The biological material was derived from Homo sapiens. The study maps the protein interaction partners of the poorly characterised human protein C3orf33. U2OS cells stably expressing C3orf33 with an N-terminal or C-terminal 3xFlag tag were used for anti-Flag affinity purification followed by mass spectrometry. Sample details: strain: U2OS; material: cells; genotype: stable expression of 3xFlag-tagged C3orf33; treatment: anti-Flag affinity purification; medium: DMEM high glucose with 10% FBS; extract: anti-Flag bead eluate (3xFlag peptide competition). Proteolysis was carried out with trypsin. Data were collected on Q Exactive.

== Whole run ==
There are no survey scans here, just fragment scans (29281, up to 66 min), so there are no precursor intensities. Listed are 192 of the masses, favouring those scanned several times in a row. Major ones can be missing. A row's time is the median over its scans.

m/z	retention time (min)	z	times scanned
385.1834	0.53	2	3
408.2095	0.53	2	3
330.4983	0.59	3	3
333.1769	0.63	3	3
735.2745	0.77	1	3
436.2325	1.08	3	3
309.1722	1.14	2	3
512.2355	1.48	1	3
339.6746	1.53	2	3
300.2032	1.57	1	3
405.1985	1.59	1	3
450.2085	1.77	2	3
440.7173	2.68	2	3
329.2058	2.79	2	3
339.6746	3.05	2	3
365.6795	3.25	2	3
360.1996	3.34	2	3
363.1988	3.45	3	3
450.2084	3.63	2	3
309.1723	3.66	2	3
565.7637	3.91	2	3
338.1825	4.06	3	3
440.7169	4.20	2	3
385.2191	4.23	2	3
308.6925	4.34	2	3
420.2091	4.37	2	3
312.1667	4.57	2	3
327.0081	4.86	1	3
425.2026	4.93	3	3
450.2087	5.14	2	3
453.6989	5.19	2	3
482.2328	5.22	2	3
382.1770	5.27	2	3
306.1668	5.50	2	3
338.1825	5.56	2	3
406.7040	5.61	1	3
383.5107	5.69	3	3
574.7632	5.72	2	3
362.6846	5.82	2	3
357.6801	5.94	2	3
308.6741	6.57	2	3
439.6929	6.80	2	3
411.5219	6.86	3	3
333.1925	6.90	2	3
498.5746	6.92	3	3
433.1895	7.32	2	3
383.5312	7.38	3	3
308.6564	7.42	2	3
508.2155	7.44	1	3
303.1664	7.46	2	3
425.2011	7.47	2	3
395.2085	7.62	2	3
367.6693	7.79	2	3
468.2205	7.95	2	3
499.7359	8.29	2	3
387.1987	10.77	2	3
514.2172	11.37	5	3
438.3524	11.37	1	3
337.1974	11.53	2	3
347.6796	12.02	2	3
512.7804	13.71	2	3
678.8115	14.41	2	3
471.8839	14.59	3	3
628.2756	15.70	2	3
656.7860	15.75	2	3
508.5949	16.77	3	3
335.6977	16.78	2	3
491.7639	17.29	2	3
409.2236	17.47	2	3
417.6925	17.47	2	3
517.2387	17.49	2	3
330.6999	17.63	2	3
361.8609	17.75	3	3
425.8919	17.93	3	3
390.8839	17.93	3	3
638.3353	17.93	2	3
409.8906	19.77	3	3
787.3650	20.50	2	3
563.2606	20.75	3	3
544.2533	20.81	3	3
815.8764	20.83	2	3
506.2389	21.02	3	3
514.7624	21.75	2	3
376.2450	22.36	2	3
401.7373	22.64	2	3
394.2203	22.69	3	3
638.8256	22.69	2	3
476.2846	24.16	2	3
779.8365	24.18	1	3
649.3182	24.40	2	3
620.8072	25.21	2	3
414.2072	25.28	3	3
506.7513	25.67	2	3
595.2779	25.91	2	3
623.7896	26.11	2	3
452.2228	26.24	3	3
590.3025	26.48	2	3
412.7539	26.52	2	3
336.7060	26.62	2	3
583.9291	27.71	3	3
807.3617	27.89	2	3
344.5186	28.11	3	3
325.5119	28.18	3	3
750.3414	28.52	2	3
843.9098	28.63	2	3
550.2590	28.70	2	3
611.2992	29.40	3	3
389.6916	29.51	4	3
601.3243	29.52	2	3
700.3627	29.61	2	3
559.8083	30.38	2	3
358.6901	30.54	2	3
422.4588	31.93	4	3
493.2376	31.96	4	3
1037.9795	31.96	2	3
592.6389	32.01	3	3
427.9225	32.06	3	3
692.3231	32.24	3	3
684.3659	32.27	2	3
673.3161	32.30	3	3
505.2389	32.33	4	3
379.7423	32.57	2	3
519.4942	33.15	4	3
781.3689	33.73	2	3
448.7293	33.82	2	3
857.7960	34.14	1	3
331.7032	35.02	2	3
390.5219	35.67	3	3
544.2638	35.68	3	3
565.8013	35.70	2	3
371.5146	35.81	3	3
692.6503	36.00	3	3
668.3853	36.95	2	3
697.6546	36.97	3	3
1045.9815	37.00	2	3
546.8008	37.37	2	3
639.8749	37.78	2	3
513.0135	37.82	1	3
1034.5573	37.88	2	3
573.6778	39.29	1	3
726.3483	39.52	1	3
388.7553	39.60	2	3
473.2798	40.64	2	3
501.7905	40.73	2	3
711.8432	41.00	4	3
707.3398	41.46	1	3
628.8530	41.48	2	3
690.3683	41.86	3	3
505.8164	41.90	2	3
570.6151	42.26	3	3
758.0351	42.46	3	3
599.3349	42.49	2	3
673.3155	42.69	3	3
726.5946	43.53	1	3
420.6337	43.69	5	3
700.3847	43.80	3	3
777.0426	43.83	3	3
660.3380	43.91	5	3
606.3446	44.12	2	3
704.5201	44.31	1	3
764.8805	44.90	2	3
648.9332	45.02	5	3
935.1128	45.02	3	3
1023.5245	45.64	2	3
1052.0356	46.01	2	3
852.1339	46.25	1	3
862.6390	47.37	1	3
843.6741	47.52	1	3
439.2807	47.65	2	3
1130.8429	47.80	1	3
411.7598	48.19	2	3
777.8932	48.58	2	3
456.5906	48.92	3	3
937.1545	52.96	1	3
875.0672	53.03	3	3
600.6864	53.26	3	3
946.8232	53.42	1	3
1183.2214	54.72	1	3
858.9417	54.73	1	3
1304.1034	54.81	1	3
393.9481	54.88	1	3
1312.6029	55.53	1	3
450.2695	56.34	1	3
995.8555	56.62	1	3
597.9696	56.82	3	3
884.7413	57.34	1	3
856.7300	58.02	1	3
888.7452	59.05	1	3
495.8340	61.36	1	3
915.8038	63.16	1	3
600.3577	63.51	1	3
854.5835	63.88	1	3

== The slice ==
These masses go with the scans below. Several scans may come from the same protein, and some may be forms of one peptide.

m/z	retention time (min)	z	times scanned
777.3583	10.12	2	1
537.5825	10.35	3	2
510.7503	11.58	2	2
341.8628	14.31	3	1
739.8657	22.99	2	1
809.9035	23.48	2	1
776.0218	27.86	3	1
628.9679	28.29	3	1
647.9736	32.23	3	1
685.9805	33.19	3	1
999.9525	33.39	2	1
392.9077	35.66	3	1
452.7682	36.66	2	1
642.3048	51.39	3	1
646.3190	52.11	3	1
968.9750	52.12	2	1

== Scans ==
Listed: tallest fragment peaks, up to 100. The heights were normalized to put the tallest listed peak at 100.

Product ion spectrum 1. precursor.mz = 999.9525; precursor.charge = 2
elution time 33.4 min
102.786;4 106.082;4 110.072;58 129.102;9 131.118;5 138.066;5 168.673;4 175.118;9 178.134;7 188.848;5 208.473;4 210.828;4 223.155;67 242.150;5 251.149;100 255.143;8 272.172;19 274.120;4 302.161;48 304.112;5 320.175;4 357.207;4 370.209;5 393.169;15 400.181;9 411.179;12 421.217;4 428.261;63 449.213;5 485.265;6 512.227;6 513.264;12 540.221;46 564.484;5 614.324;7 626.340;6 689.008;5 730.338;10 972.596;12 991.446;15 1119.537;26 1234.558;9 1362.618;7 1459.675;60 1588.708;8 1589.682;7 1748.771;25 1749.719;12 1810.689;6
First choice: HLC(+57.02)EPGADGAETFADGVPR (prob. 99%)
Protein: Chromodomain-helicase-DNA-binding protein 4 (CHD4, Q14839) (or a close relative)
Identified fragments:
110.072,H immonium
175.118,y1
223.155,a2
251.149,b2
255.143,y2-NH3
272.172,y2
274.120,int(LC(+57.02))
393.169,b3-H2O
411.179,b3
428.261,y4
512.227,a4
540.221,b4
614.324,y6
730.338,y15²⁺
991.446,prec-NH3²⁺
1119.537,y11
1234.558,y12
1362.618,y14
1459.675,y15
1588.708,y16
1748.771,y17

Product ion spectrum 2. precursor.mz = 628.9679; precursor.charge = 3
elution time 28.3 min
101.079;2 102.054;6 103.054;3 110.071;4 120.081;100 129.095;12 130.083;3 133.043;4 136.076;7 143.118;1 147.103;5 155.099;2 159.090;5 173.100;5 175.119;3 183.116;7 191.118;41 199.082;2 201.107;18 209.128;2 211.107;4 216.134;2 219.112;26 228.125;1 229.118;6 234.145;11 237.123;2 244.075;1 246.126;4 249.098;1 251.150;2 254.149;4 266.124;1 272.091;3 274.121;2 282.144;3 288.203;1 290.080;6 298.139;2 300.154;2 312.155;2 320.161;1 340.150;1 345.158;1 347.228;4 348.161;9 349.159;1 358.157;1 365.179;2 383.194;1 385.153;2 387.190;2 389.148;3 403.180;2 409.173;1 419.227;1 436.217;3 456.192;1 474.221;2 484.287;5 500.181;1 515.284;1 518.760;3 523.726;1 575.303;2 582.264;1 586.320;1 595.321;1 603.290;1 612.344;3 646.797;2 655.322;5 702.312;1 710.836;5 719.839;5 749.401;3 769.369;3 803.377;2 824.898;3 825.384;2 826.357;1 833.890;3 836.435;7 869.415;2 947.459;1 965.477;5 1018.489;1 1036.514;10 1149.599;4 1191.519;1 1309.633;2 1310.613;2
First choice: FAEVEC(+57.02)LAESHQHLSK (prob. 99%)
Protein: Chromodomain-helicase-DNA-binding protein 4 (CHD4, Q14839)
Identified fragments:
102.054,E immonium
110.071,H immonium
120.081,F immonium
133.043,C(cam) immonium
191.118,a2
211.107,int(EV-H2O)
216.134,y2-H2O
219.112,b2
229.118,int(EV)
234.145,y2
246.126,int(C(+57.02)L-CO)
251.150,int(HL)
266.124,int(HQ)
274.121,int(C(+57.02)L)
282.144,int(AEV-H2O)
290.080,int(EC(+57.02))
300.154,int(AEV)
320.161,a3
345.158,int(C(+57.02)LA)
347.228,y3
389.148,int(VEC(+57.02))
403.180,int(HQH)
484.287,y4
518.760,y9²⁺
575.303,y10²⁺
595.321,y5-NH3
612.344,y5
655.322,y11²⁺
710.836,y12-H2O²⁺
719.839,y12²⁺
749.401,y6
769.369,y13²⁺
825.384,y14-NH3²⁺
833.890,y14²⁺
836.435,y7
869.415,y15²⁺
947.459,y8-H2O
965.477,y8
1036.514,y9
1149.599,y10
1309.633,y11

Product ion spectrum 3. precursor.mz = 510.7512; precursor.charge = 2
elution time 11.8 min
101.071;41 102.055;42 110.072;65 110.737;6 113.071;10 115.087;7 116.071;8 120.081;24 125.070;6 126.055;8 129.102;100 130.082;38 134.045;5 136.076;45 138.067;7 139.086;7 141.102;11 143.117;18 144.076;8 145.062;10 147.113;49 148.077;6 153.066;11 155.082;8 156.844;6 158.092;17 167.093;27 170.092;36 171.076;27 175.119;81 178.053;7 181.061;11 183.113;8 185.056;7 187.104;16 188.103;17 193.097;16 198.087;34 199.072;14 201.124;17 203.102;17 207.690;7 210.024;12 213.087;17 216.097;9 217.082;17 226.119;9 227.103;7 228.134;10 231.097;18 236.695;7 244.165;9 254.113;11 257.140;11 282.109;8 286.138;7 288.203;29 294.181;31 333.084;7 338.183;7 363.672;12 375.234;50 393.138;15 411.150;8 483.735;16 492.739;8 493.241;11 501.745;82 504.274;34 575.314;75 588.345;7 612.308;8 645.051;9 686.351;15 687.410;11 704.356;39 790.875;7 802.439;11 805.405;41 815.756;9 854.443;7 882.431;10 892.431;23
First choice: QSTEAESIR (prob. 99%)
Protein: Capping protein-inhibiting regulator of actin dynamics (CRACD, Q6ZU35)
Identified fragments:
101.071,a1
102.055,E immonium
158.092,y1-NH3
175.119,y1
188.103,a2
198.087,b2-H2O
199.072,b2-NH3
216.097,b2
288.203,y2
375.234,y3
501.745,prec-H2O²⁺
504.274,y4
575.314,y5
686.351,y6-H2O
704.356,y6
805.405,y7
892.431,y8

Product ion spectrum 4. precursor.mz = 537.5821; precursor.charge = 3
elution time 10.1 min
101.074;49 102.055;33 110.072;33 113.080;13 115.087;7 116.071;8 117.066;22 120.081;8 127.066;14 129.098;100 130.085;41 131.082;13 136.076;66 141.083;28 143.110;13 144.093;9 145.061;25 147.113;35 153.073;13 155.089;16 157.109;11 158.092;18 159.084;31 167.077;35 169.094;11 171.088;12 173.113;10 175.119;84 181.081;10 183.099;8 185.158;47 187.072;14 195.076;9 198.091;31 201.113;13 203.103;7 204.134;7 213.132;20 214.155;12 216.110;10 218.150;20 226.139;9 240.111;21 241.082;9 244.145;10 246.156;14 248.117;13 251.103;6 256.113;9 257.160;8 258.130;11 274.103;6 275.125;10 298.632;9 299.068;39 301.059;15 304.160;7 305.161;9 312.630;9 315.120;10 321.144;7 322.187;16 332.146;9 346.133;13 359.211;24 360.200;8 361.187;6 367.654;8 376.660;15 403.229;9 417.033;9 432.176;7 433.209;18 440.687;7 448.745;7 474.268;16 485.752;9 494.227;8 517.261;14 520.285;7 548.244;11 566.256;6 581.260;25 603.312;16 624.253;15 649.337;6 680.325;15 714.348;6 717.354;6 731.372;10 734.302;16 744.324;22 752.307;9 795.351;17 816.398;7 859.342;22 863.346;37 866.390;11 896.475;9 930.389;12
First choice: HH(+57.02)YEQQQEDLAR (prob. 30%) / (+57.02)-HHYEQQQEDLAR (prob. 25%) / H(+57.02)HYEQQQEDLAR (prob. 20%)
Protein: Chromodomain-helicase-DNA-binding protein 4 (CHD4, Q14839) (or a close relative), if the peptide is right
Identified fragments under the best match:
102.055,E immonium
110.072,H immonium
136.076,Y immonium
157.109,y1-H2O
158.092,y1-NH3
175.119,y1
246.156,y2
312.630,b4²⁺
332.146,b2
367.654,b5-H2O²⁺
376.660,b5²⁺
432.176,b6-NH3²⁺
440.687,b6²⁺
474.268,y4
603.312,y5
624.253,b4
714.348,y6-NH3
731.372,y6
734.302,b5-H2O
752.307,b5
863.346,b6-NH3

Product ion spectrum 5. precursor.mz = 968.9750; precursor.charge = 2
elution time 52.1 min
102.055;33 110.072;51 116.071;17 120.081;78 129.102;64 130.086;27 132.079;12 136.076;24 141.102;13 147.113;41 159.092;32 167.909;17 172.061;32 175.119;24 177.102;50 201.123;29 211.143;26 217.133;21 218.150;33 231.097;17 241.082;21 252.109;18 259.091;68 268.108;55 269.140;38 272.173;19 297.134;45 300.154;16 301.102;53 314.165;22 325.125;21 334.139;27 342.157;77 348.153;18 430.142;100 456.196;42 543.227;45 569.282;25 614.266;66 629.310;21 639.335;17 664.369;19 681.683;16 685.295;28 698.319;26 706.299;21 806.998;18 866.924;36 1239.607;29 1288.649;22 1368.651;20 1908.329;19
First choice: (+57.02)-FHNLEGFLEEFADIAK (prob. 80%) / FH(+57.02)NLEGFLEEFADIAK (prob. 10%)
Protein: Chromodomain-helicase-DNA-binding protein 4 (CHD4, Q14839)
Identified fragments under the best match:
102.055,E immonium
110.072,H immonium
120.081,F immonium
129.102,y1-H2O
130.086,y1-NH3
147.113,y1
177.102,a1
201.123,y2-NH3
218.150,y2
300.154,int(LEG)
314.165,a2
334.139,int(EGF)
342.157,b2
348.153,int(EFA)
456.196,b3
569.282,b4
664.369,y6
698.319,b5
866.924,y15²⁺
1239.607,y11
1368.651,y12

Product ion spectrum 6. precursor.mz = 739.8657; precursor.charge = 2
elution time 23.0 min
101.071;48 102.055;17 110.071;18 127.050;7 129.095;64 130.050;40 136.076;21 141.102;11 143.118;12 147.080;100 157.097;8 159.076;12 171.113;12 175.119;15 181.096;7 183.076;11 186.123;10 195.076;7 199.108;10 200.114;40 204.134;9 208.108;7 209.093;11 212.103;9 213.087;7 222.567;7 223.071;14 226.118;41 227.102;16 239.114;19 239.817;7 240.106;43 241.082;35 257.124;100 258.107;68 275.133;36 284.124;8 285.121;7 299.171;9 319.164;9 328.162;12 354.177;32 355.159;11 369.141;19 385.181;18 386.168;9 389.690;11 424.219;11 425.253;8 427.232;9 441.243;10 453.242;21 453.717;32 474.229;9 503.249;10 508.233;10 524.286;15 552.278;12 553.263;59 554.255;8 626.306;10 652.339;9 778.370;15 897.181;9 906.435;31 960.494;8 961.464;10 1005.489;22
First choice: (+57.02)-APEPTPQQVAQQQ (prob. 70%)
Protein: Chromodomain-helicase-DNA-binding protein 4 (CHD4, Q14839), if the peptide is right
Identified fragments:
101.071,a1
102.055,E immonium
130.050,y1-NH3
208.108,b2-H2O
226.118,b2
257.124,y2-H2O
258.107,y2-NH3
275.133,y2
299.171,int(QVA)
328.162,int(AQQ)
354.177,int(PQQ)
355.159,b3
385.181,y3-H2O
386.168,y3-NH3
424.219,int(PTPQ)
427.232,int(QQVA)
453.242,int(PQQV)
474.229,y4
552.278,int(PTPQQ)
553.263,b5
652.339,int(PQQVAQ)
778.370,b7
906.435,b8
1005.489,b9

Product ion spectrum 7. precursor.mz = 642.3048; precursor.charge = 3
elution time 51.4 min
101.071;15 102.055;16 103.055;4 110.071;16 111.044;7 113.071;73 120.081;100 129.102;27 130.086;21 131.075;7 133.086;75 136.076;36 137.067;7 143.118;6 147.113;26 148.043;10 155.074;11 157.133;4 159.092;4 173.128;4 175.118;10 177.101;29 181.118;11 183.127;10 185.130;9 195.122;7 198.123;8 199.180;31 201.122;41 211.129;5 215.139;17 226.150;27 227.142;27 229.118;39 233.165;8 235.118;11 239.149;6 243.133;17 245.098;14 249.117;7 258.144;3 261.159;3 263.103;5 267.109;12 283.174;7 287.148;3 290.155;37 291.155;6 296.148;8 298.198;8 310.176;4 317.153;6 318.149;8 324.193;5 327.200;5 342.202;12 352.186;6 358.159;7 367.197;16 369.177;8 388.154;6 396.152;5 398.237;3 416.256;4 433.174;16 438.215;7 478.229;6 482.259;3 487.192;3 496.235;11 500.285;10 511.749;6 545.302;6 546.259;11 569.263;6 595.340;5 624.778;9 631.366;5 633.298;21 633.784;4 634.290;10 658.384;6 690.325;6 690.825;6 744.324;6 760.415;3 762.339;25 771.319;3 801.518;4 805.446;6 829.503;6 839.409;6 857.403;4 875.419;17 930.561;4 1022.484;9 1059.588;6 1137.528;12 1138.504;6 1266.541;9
First choice: (+57.02)-M(+15.99)LDLLEDFLEHEGYK (prob. 70%)
Protein: Chromodomain-helicase-DNA-binding protein 4 (CHD4, Q14839), if the peptide is right
Identified fragments:
102.055,E immonium
110.071,H immonium
120.081,F immonium
129.102,y1-H2O
130.086,y1-NH3
136.076,Y immonium
147.113,y1
290.155,a2
310.176,y2
317.153,y5²⁺
318.149,b2
342.202,int(LDL)
358.159,int(LED)
367.197,y3
369.177,b3-CH4SO
396.152,int(EHE)
433.174,b3
438.215,y7²⁺
478.229,y4-H2O
482.259,b4-CH4SO
487.192,int(HEGY)
496.235,y4
511.749,y8²⁺
546.259,b4
569.263,y9²⁺
595.340,b5-CH4SO
624.778,y10-H2O²⁺
633.298,y5
633.784,y10²⁺
690.325,y11²⁺
690.825,y11²⁺ isotope
744.324,y6-H2O
762.339,y6
839.409,b7-CH4SO
875.419,y7
1022.484,y8
1137.528,y9

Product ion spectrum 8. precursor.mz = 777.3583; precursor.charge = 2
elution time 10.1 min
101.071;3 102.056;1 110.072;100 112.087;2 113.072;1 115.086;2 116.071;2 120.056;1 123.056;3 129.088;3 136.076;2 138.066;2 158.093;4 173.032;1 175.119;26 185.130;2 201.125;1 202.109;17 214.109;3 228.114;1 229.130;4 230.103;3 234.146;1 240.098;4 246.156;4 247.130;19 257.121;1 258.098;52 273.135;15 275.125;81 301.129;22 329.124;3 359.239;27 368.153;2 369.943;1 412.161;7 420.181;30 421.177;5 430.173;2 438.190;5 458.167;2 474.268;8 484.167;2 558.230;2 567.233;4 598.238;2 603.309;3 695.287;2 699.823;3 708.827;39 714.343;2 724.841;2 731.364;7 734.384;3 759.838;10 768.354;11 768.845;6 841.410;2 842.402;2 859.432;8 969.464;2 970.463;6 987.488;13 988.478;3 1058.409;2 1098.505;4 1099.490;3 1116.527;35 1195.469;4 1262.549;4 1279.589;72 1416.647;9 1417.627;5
First choice: HHYEQQQEDLAR (prob. 99%)
Protein: Chromodomain-helicase-DNA-binding protein 4 (CHD4, Q14839) (or a close relative)
Identified fragments:
101.071,Q immonium
102.056,E immonium
110.072,H immonium
112.087,R-NH3 immonium
136.076,Y immonium
158.093,y1-NH3
175.119,y1
185.130,int(LA)
229.130,y2-NH3
246.156,y2
247.130,a2
273.135,int(HY-CO)
275.125,b2
301.129,int(HY)
359.239,y3
412.161,int(HYE-H2O)
420.181,b3-H2O
430.173,int(HYE)
438.190,b3
474.268,y4
558.230,int(HYEQ)
567.233,b4
598.238,b9²⁺
603.309,y5
695.287,b5
699.823,y11-H2O²⁺
708.827,y11²⁺
714.343,y6-NH3
731.364,y6
768.354,prec-H2O²⁺
768.845,prec-NH3²⁺
841.410,y7-H2O
842.402,y7-NH3
859.432,y7
969.464,y8-H2O
970.463,y8-NH3
987.488,y8
1098.505,y9-H2O
1099.490,y9-NH3
1116.527,y9
1195.469,b9
1262.549,y10-NH3
1279.589,y10
1416.647,y11

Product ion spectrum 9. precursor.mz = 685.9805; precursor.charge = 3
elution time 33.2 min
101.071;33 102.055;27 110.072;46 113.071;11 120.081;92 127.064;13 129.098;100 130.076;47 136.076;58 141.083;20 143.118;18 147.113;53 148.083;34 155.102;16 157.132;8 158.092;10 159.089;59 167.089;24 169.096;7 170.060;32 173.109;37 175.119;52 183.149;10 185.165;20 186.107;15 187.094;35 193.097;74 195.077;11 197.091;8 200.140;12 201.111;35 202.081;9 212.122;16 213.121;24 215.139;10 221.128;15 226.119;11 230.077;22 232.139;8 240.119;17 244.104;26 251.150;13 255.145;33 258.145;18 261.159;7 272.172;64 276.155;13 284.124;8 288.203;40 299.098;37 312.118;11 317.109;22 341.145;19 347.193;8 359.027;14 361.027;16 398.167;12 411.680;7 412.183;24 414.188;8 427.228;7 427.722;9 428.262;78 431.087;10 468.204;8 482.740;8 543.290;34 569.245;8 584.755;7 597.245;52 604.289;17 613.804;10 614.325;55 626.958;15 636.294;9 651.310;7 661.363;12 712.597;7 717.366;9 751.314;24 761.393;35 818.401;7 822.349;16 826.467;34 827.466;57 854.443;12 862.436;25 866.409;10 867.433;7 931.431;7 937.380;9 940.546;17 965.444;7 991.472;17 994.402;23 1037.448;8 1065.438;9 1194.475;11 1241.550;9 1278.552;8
First choice: HLC(+57.02)E(+57.02)PGADGAETFADGVPR (prob. 40%) / H(+57.02)LC(+57.02)EPGADGAETFADGVPR (prob. 25%) / (+57.02)-HLC(+57.02)EPGADGAETFADGVPR (prob. 20%)
Protein: Chromodomain-helicase-DNA-binding protein 4 (CHD4, Q14839) (or a close relative)
Identified fragments under the best match:
102.055,E immonium
110.072,H immonium
120.081,F immonium
158.092,y1-NH3
175.119,y1
197.091,b3-H2O²⁺
226.119,int(PGA)
251.150,b2
255.145,y2-NH3
272.172,y2
341.145,int(E(+57.02)PG)
398.167,int(PGADG)
411.680,b7²⁺
412.183,int(E(+57.02)PGA)
428.262,y4
543.290,y5
569.245,a4
597.245,b4
614.325,y6
751.314,b6
761.393,y7
822.349,b7
862.436,y8
937.380,b8
991.472,y9
994.402,b9
1037.448,a10
1065.438,b10
1194.475,b11

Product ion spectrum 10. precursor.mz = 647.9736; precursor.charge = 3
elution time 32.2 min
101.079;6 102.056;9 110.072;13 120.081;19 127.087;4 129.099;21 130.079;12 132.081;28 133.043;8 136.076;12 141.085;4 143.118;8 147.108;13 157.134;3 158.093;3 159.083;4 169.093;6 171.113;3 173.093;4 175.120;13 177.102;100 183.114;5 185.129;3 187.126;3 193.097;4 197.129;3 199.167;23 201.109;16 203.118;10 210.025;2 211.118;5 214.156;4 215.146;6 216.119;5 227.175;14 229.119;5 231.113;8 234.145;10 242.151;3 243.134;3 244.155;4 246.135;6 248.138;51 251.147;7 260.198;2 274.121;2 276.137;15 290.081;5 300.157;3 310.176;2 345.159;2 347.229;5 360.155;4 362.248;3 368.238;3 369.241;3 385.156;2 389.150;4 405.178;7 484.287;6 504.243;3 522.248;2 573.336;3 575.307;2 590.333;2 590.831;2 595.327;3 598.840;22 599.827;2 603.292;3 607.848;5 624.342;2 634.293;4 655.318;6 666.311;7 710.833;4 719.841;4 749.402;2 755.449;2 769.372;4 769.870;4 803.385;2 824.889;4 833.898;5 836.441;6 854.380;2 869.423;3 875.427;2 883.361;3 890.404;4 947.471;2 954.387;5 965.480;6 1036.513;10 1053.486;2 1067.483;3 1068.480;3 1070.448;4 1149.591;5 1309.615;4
Compared with scan 2, the neutral mass is about 57.02 Da heavier. Shared peaks include that scan's y10, y10²⁺, y11, y11²⁺, y12²⁺, y13²⁺, y14²⁺ and y15²⁺. Moved by the same mass: that scan's b2 to 276.137.
First choice: (+57.02)-FAEVEC(+57.02)LAESHQHLSK (prob. 85%)
Protein: Chromodomain-helicase-DNA-binding protein 4 (CHD4, Q14839)
Identified fragments:
102.056,E immonium
110.072,H immonium
120.081,F immonium
133.043,C(cam) immonium
157.134,int(LA-CO)
177.102,a1
185.129,int(LA)
229.119,int(EV)
234.145,y2
248.138,a2
274.121,int(C(+57.02)L)
276.137,b2
290.081,int(EC(+57.02))
300.157,int(AEV)
345.159,int(C(+57.02)LA)
347.229,y3
389.150,int(VEC(+57.02))
405.178,b3
484.287,y4
504.243,b4
575.307,y10²⁺
595.327,y5-NH3
655.318,y11²⁺
710.833,y12-H2O²⁺
719.841,y12²⁺
749.402,y6
769.372,y13²⁺
769.870,y13²⁺ isotope
824.889,y14-H2O²⁺
833.898,y14²⁺
836.441,y7
869.423,y15²⁺
947.471,y8-H2O
965.480,y8
1036.513,y9
1149.591,y10
1309.615,y11

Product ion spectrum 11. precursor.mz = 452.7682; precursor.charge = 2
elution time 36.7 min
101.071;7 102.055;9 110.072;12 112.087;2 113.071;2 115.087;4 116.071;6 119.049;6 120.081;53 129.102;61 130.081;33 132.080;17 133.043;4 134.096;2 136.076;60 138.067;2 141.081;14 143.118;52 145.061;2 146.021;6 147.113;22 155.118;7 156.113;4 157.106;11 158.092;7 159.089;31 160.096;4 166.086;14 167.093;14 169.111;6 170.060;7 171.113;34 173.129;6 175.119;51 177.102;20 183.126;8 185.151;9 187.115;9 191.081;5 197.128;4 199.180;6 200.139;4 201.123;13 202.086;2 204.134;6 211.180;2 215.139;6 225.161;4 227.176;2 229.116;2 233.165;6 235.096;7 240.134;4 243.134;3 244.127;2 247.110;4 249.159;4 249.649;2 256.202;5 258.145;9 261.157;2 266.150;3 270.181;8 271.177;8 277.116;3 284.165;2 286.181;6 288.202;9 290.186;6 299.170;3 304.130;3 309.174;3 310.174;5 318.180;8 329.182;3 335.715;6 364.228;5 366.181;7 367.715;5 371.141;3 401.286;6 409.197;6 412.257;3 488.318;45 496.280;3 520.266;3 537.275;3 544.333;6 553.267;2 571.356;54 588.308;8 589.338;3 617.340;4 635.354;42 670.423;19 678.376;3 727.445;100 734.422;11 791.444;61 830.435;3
First choice: IGVM(+15.99)SLIR (prob. 99%)
Protein: Chromodomain-helicase-DNA-binding protein 4 (CHD4, Q14839)
Identified fragments:
112.087,R-NH3 immonium
143.118,a2
157.106,y1-H2O
158.092,y1-NH3
171.113,b2
175.119,y1
270.181,b3
271.177,y2-NH3
286.181,y5-CH4SO²⁺
288.202,y2
304.130,int(GVM(+15.99))
309.174,y5-H2O²⁺
318.180,y5²⁺
335.715,y6-CH4SO²⁺
367.715,y6²⁺
401.286,y3
488.318,y4
571.356,y5-CH4SO
635.354,y5
670.423,y6-CH4SO
727.445,y7-CH4SO
734.422,y6
791.444,y7

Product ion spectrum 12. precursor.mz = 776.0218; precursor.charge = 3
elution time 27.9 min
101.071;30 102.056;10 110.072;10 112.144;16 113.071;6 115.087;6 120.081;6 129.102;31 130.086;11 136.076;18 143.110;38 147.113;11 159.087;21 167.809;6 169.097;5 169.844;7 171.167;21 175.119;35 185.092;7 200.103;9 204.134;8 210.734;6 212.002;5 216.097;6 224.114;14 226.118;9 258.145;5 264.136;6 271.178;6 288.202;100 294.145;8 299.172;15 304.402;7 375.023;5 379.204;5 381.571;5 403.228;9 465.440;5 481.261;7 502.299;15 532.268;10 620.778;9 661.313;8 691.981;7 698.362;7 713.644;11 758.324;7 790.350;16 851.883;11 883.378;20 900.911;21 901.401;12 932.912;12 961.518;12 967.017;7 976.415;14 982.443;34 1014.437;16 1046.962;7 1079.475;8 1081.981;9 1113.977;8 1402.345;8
First choice: VAQYVVREEEM(+15.99)GEEEEVER (prob. 99%)
Protein: Chromodomain-helicase-DNA-binding protein 4 (CHD4, Q14839)
Identified fragments:
101.071,Q immonium
102.056,E immonium
136.076,Y immonium
175.119,y1
271.178,a3
299.172,b3
403.228,y3
532.268,y4
661.313,y5
790.350,y6
883.378,y14²⁺
900.911,y15-CH4SO²⁺
932.912,y15²⁺
976.415,y8
982.443,y16-CH4SO²⁺
1014.437,y16²⁺
1113.977,y18²⁺

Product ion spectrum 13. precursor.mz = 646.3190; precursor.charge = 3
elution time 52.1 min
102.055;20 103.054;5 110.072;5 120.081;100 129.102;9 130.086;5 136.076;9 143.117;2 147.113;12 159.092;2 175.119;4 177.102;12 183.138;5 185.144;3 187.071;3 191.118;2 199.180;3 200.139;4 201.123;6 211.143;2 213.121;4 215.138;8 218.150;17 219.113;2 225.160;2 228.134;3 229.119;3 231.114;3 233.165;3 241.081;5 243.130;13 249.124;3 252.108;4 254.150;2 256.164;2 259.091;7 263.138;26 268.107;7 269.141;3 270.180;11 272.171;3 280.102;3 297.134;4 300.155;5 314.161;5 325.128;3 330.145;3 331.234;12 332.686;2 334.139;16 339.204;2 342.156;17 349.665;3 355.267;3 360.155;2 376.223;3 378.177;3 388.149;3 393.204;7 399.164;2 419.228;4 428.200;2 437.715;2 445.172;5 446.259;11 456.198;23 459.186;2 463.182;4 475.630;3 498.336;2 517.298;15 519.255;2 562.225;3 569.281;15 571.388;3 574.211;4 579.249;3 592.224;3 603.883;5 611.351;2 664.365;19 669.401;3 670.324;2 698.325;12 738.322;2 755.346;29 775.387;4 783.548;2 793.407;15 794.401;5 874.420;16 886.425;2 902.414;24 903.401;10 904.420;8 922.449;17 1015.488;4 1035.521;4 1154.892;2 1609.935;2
First choice: (+57.02)-FHNLEGFLEEFADIAK (prob. 50%) / FH(+57.02)NLEGFLEEFADIAK (prob. 25%)
Protein: Chromodomain-helicase-DNA-binding protein 4 (CHD4, Q14839), if the peptide is right
Identified fragments under the best match:
102.055,E immonium
110.072,H immonium
120.081,F immonium
129.102,y1-H2O
130.086,y1-NH3
147.113,y1
177.102,a1
187.071,int(EG)
191.118,int(FA-CO)
200.139,y2-H2O
201.123,y2-NH3
218.150,y2
219.113,int(FA)
228.134,int(NL)
229.119,int(DI)
241.081,int(EE-H2O)
252.108,int(HN)
259.091,int(EE)
300.155,int(LEG)
314.161,a2
331.234,y3
332.686,y6²⁺
334.139,int(EGF)
342.156,b2
349.665,b5²⁺
378.177,b6²⁺
428.200,a3
446.259,y4
456.198,b3
463.182,int(EFAD)
517.298,y5
569.281,b4
664.365,y6
670.324,a5
698.325,b5
738.322,b6-NH3
755.346,b6
793.407,y7
874.420,a7
902.414,b7
922.449,y8

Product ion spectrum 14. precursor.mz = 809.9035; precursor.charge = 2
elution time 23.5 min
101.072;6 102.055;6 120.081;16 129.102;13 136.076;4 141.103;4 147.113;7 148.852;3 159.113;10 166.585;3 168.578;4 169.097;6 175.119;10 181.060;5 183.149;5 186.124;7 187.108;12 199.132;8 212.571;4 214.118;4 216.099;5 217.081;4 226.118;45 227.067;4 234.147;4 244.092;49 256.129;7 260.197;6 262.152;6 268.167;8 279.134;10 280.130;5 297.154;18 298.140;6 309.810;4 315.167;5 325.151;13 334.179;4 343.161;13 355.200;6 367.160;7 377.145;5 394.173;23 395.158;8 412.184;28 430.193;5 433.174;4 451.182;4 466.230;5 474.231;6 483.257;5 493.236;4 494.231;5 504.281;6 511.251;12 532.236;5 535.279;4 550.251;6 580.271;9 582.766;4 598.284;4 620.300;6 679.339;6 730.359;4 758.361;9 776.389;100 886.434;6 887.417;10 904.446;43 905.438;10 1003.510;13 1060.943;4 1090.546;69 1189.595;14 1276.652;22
First choice: ENVSVSVQPGSSSVSR (prob. 99%)
Protein: Capping protein-inhibiting regulator of actin dynamics (CRACD, Q6ZU35)
Identified fragments:
101.072,Q immonium
102.055,a1
159.113,int(VS-CO)
169.097,int(VS-H2O)
175.119,y1
186.124,int(NV-CO)
187.108,int(VS)
214.118,int(NV)
216.099,a2
226.118,int(QP)
227.067,b2-NH3
244.092,b2
262.152,y2
315.167,a3
325.151,b3-H2O
343.161,b3
412.184,b4-H2O
430.193,b4
511.251,b5-H2O
535.279,y5
598.284,b6-H2O
679.339,y7
776.389,y8
886.434,y9-H2O
887.417,y9-NH3
904.446,y9
1003.510,y10
1090.546,y11
1276.652,y13

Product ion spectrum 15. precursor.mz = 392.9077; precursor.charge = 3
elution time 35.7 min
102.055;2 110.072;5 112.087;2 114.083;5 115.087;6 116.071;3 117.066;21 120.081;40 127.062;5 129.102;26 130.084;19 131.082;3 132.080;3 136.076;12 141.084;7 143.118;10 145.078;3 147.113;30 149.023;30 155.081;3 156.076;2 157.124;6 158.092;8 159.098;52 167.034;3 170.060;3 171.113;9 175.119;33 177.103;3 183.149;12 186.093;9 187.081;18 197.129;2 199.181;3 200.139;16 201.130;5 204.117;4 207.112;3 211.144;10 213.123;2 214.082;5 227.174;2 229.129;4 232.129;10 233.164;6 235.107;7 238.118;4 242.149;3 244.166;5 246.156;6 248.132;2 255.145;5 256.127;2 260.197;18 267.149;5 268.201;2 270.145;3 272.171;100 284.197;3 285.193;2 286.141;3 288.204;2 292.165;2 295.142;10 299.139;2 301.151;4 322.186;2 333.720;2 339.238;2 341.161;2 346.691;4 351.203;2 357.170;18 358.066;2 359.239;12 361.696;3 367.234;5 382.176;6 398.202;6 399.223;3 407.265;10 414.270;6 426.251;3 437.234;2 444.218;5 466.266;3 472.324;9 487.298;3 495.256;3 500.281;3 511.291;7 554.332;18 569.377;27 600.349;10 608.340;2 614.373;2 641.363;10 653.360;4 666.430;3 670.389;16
First choice: (+57.02)-DKPLPPLLAR (prob. 15%) / DK(+57.02)PLPPLLAR (prob. 15%) / D(+57.02)KPLPPLLAR (prob. 10%)
Protein: Chromodomain-helicase-DNA-binding protein 4 (CHD4, Q14839) (or a close relative), if the peptide is right
Identified fragments under the best match:
112.087,R-NH3 immonium
158.092,y1-NH3
175.119,y1
229.129,y2-NH3
246.156,y2
285.193,y5²⁺
301.151,b2
333.720,y6²⁺
359.239,y3
398.202,b3
472.324,y4
511.291,b4
569.377,y5
608.340,b5
666.430,y6

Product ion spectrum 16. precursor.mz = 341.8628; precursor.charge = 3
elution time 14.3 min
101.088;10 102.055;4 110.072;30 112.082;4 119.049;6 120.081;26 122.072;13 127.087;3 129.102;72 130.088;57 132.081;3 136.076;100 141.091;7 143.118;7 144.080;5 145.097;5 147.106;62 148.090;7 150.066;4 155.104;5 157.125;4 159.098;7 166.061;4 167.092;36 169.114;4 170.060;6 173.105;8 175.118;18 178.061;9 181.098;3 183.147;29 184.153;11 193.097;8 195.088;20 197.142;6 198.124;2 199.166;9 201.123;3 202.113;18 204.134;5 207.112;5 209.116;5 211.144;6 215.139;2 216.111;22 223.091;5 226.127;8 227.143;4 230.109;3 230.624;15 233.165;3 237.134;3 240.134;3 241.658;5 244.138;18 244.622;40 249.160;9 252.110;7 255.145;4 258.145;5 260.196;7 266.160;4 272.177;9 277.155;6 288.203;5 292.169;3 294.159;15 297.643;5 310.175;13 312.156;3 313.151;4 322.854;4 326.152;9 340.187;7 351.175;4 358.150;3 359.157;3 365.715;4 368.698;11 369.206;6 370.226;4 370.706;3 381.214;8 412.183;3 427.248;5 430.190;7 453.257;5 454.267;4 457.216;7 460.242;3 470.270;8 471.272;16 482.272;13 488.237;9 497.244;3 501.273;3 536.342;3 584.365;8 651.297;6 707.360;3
First choice: GHVH(+57.02)YLIK (prob. 90%)
Protein: Chromodomain-helicase-DNA-binding protein 4 (CHD4, Q14839)
Identified fragments:
110.072,H immonium
129.102,y1-H2O
130.088,y1-NH3
136.076,Y immonium
167.092,a2
195.088,b2
244.622,b4²⁺
260.196,y2
266.160,a3
294.159,b3
322.854,y7³⁺
326.152,b5²⁺
365.715,y5²⁺
457.216,int(VH(+57.02)Y)
460.242,a4
488.237,b4
536.342,y4
651.297,b5

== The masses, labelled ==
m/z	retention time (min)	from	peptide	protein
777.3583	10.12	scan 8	HHYEQQQEDLAR	CHD4 (or a close relative)
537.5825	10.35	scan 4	HH(+57.02)YEQQQEDLAR (only a guess)	CHD4 (or a close relative), if the peptide is right
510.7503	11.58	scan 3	QSTEAESIR	CRACD
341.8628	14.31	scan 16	GHVH(+57.02)YLIK	CHD4
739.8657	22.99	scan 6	(+57.02)-APEPTPQQVAQQQ (uncertain)	CHD4, if the peptide is right
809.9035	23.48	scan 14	ENVSVSVQPGSSSVSR	CRACD
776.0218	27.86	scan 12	VAQYVVREEEM(+15.99)GEEEEVER	CHD4
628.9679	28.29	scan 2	FAEVEC(+57.02)LAESHQHLSK	CHD4
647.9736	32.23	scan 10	(+57.02)-FAEVEC(+57.02)LAESHQHLSK	CHD4
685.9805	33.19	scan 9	HLC(+57.02)E(+57.02)PGADGAETFADGVPR (site uncertain)	CHD4 (or a close relative)
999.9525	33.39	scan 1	HLC(+57.02)EPGADGAETFADGVPR	CHD4 (or a close relative)
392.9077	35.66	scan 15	(+57.02)-DKPLPPLLAR (only a guess)	CHD4 (or a close relative), if the peptide is right
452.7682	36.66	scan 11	IGVM(+15.99)SLIR	CHD4
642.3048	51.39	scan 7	(+57.02)-M(+15.99)LDLLEDFLEHEGYK (uncertain)	CHD4, if the peptide is right
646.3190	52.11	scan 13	(+57.02)-FHNLEGFLEEFADIAK (uncertain)	CHD4, if the peptide is right
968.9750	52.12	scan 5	(+57.02)-FHNLEGFLEEFADIAK (site uncertain)	CHD4

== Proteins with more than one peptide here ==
- Scans 1, 2, 5, 8, 9, 10, 11, 12 and 16: 7 peptides of Chromodomain-helicase-DNA-binding protein 4 (CHD4, Q14839). These scans cover residues 636-643, 924-939, 1282-1300, 1320-1331, 1466-1484, 1496-1503 and 1822-1837 of its 1912 residues. 2 of the peptides could also come from a close relative. Scans 4, 6, 7, 13 and 15 may belong here too.
- Scans 3 and 14: 2 peptides of Capping protein-inhibiting regulator of actin dynamics (CRACD, Q6ZU35). These scans cover residues 738-746 and 1125-1140 of its 1233 residues.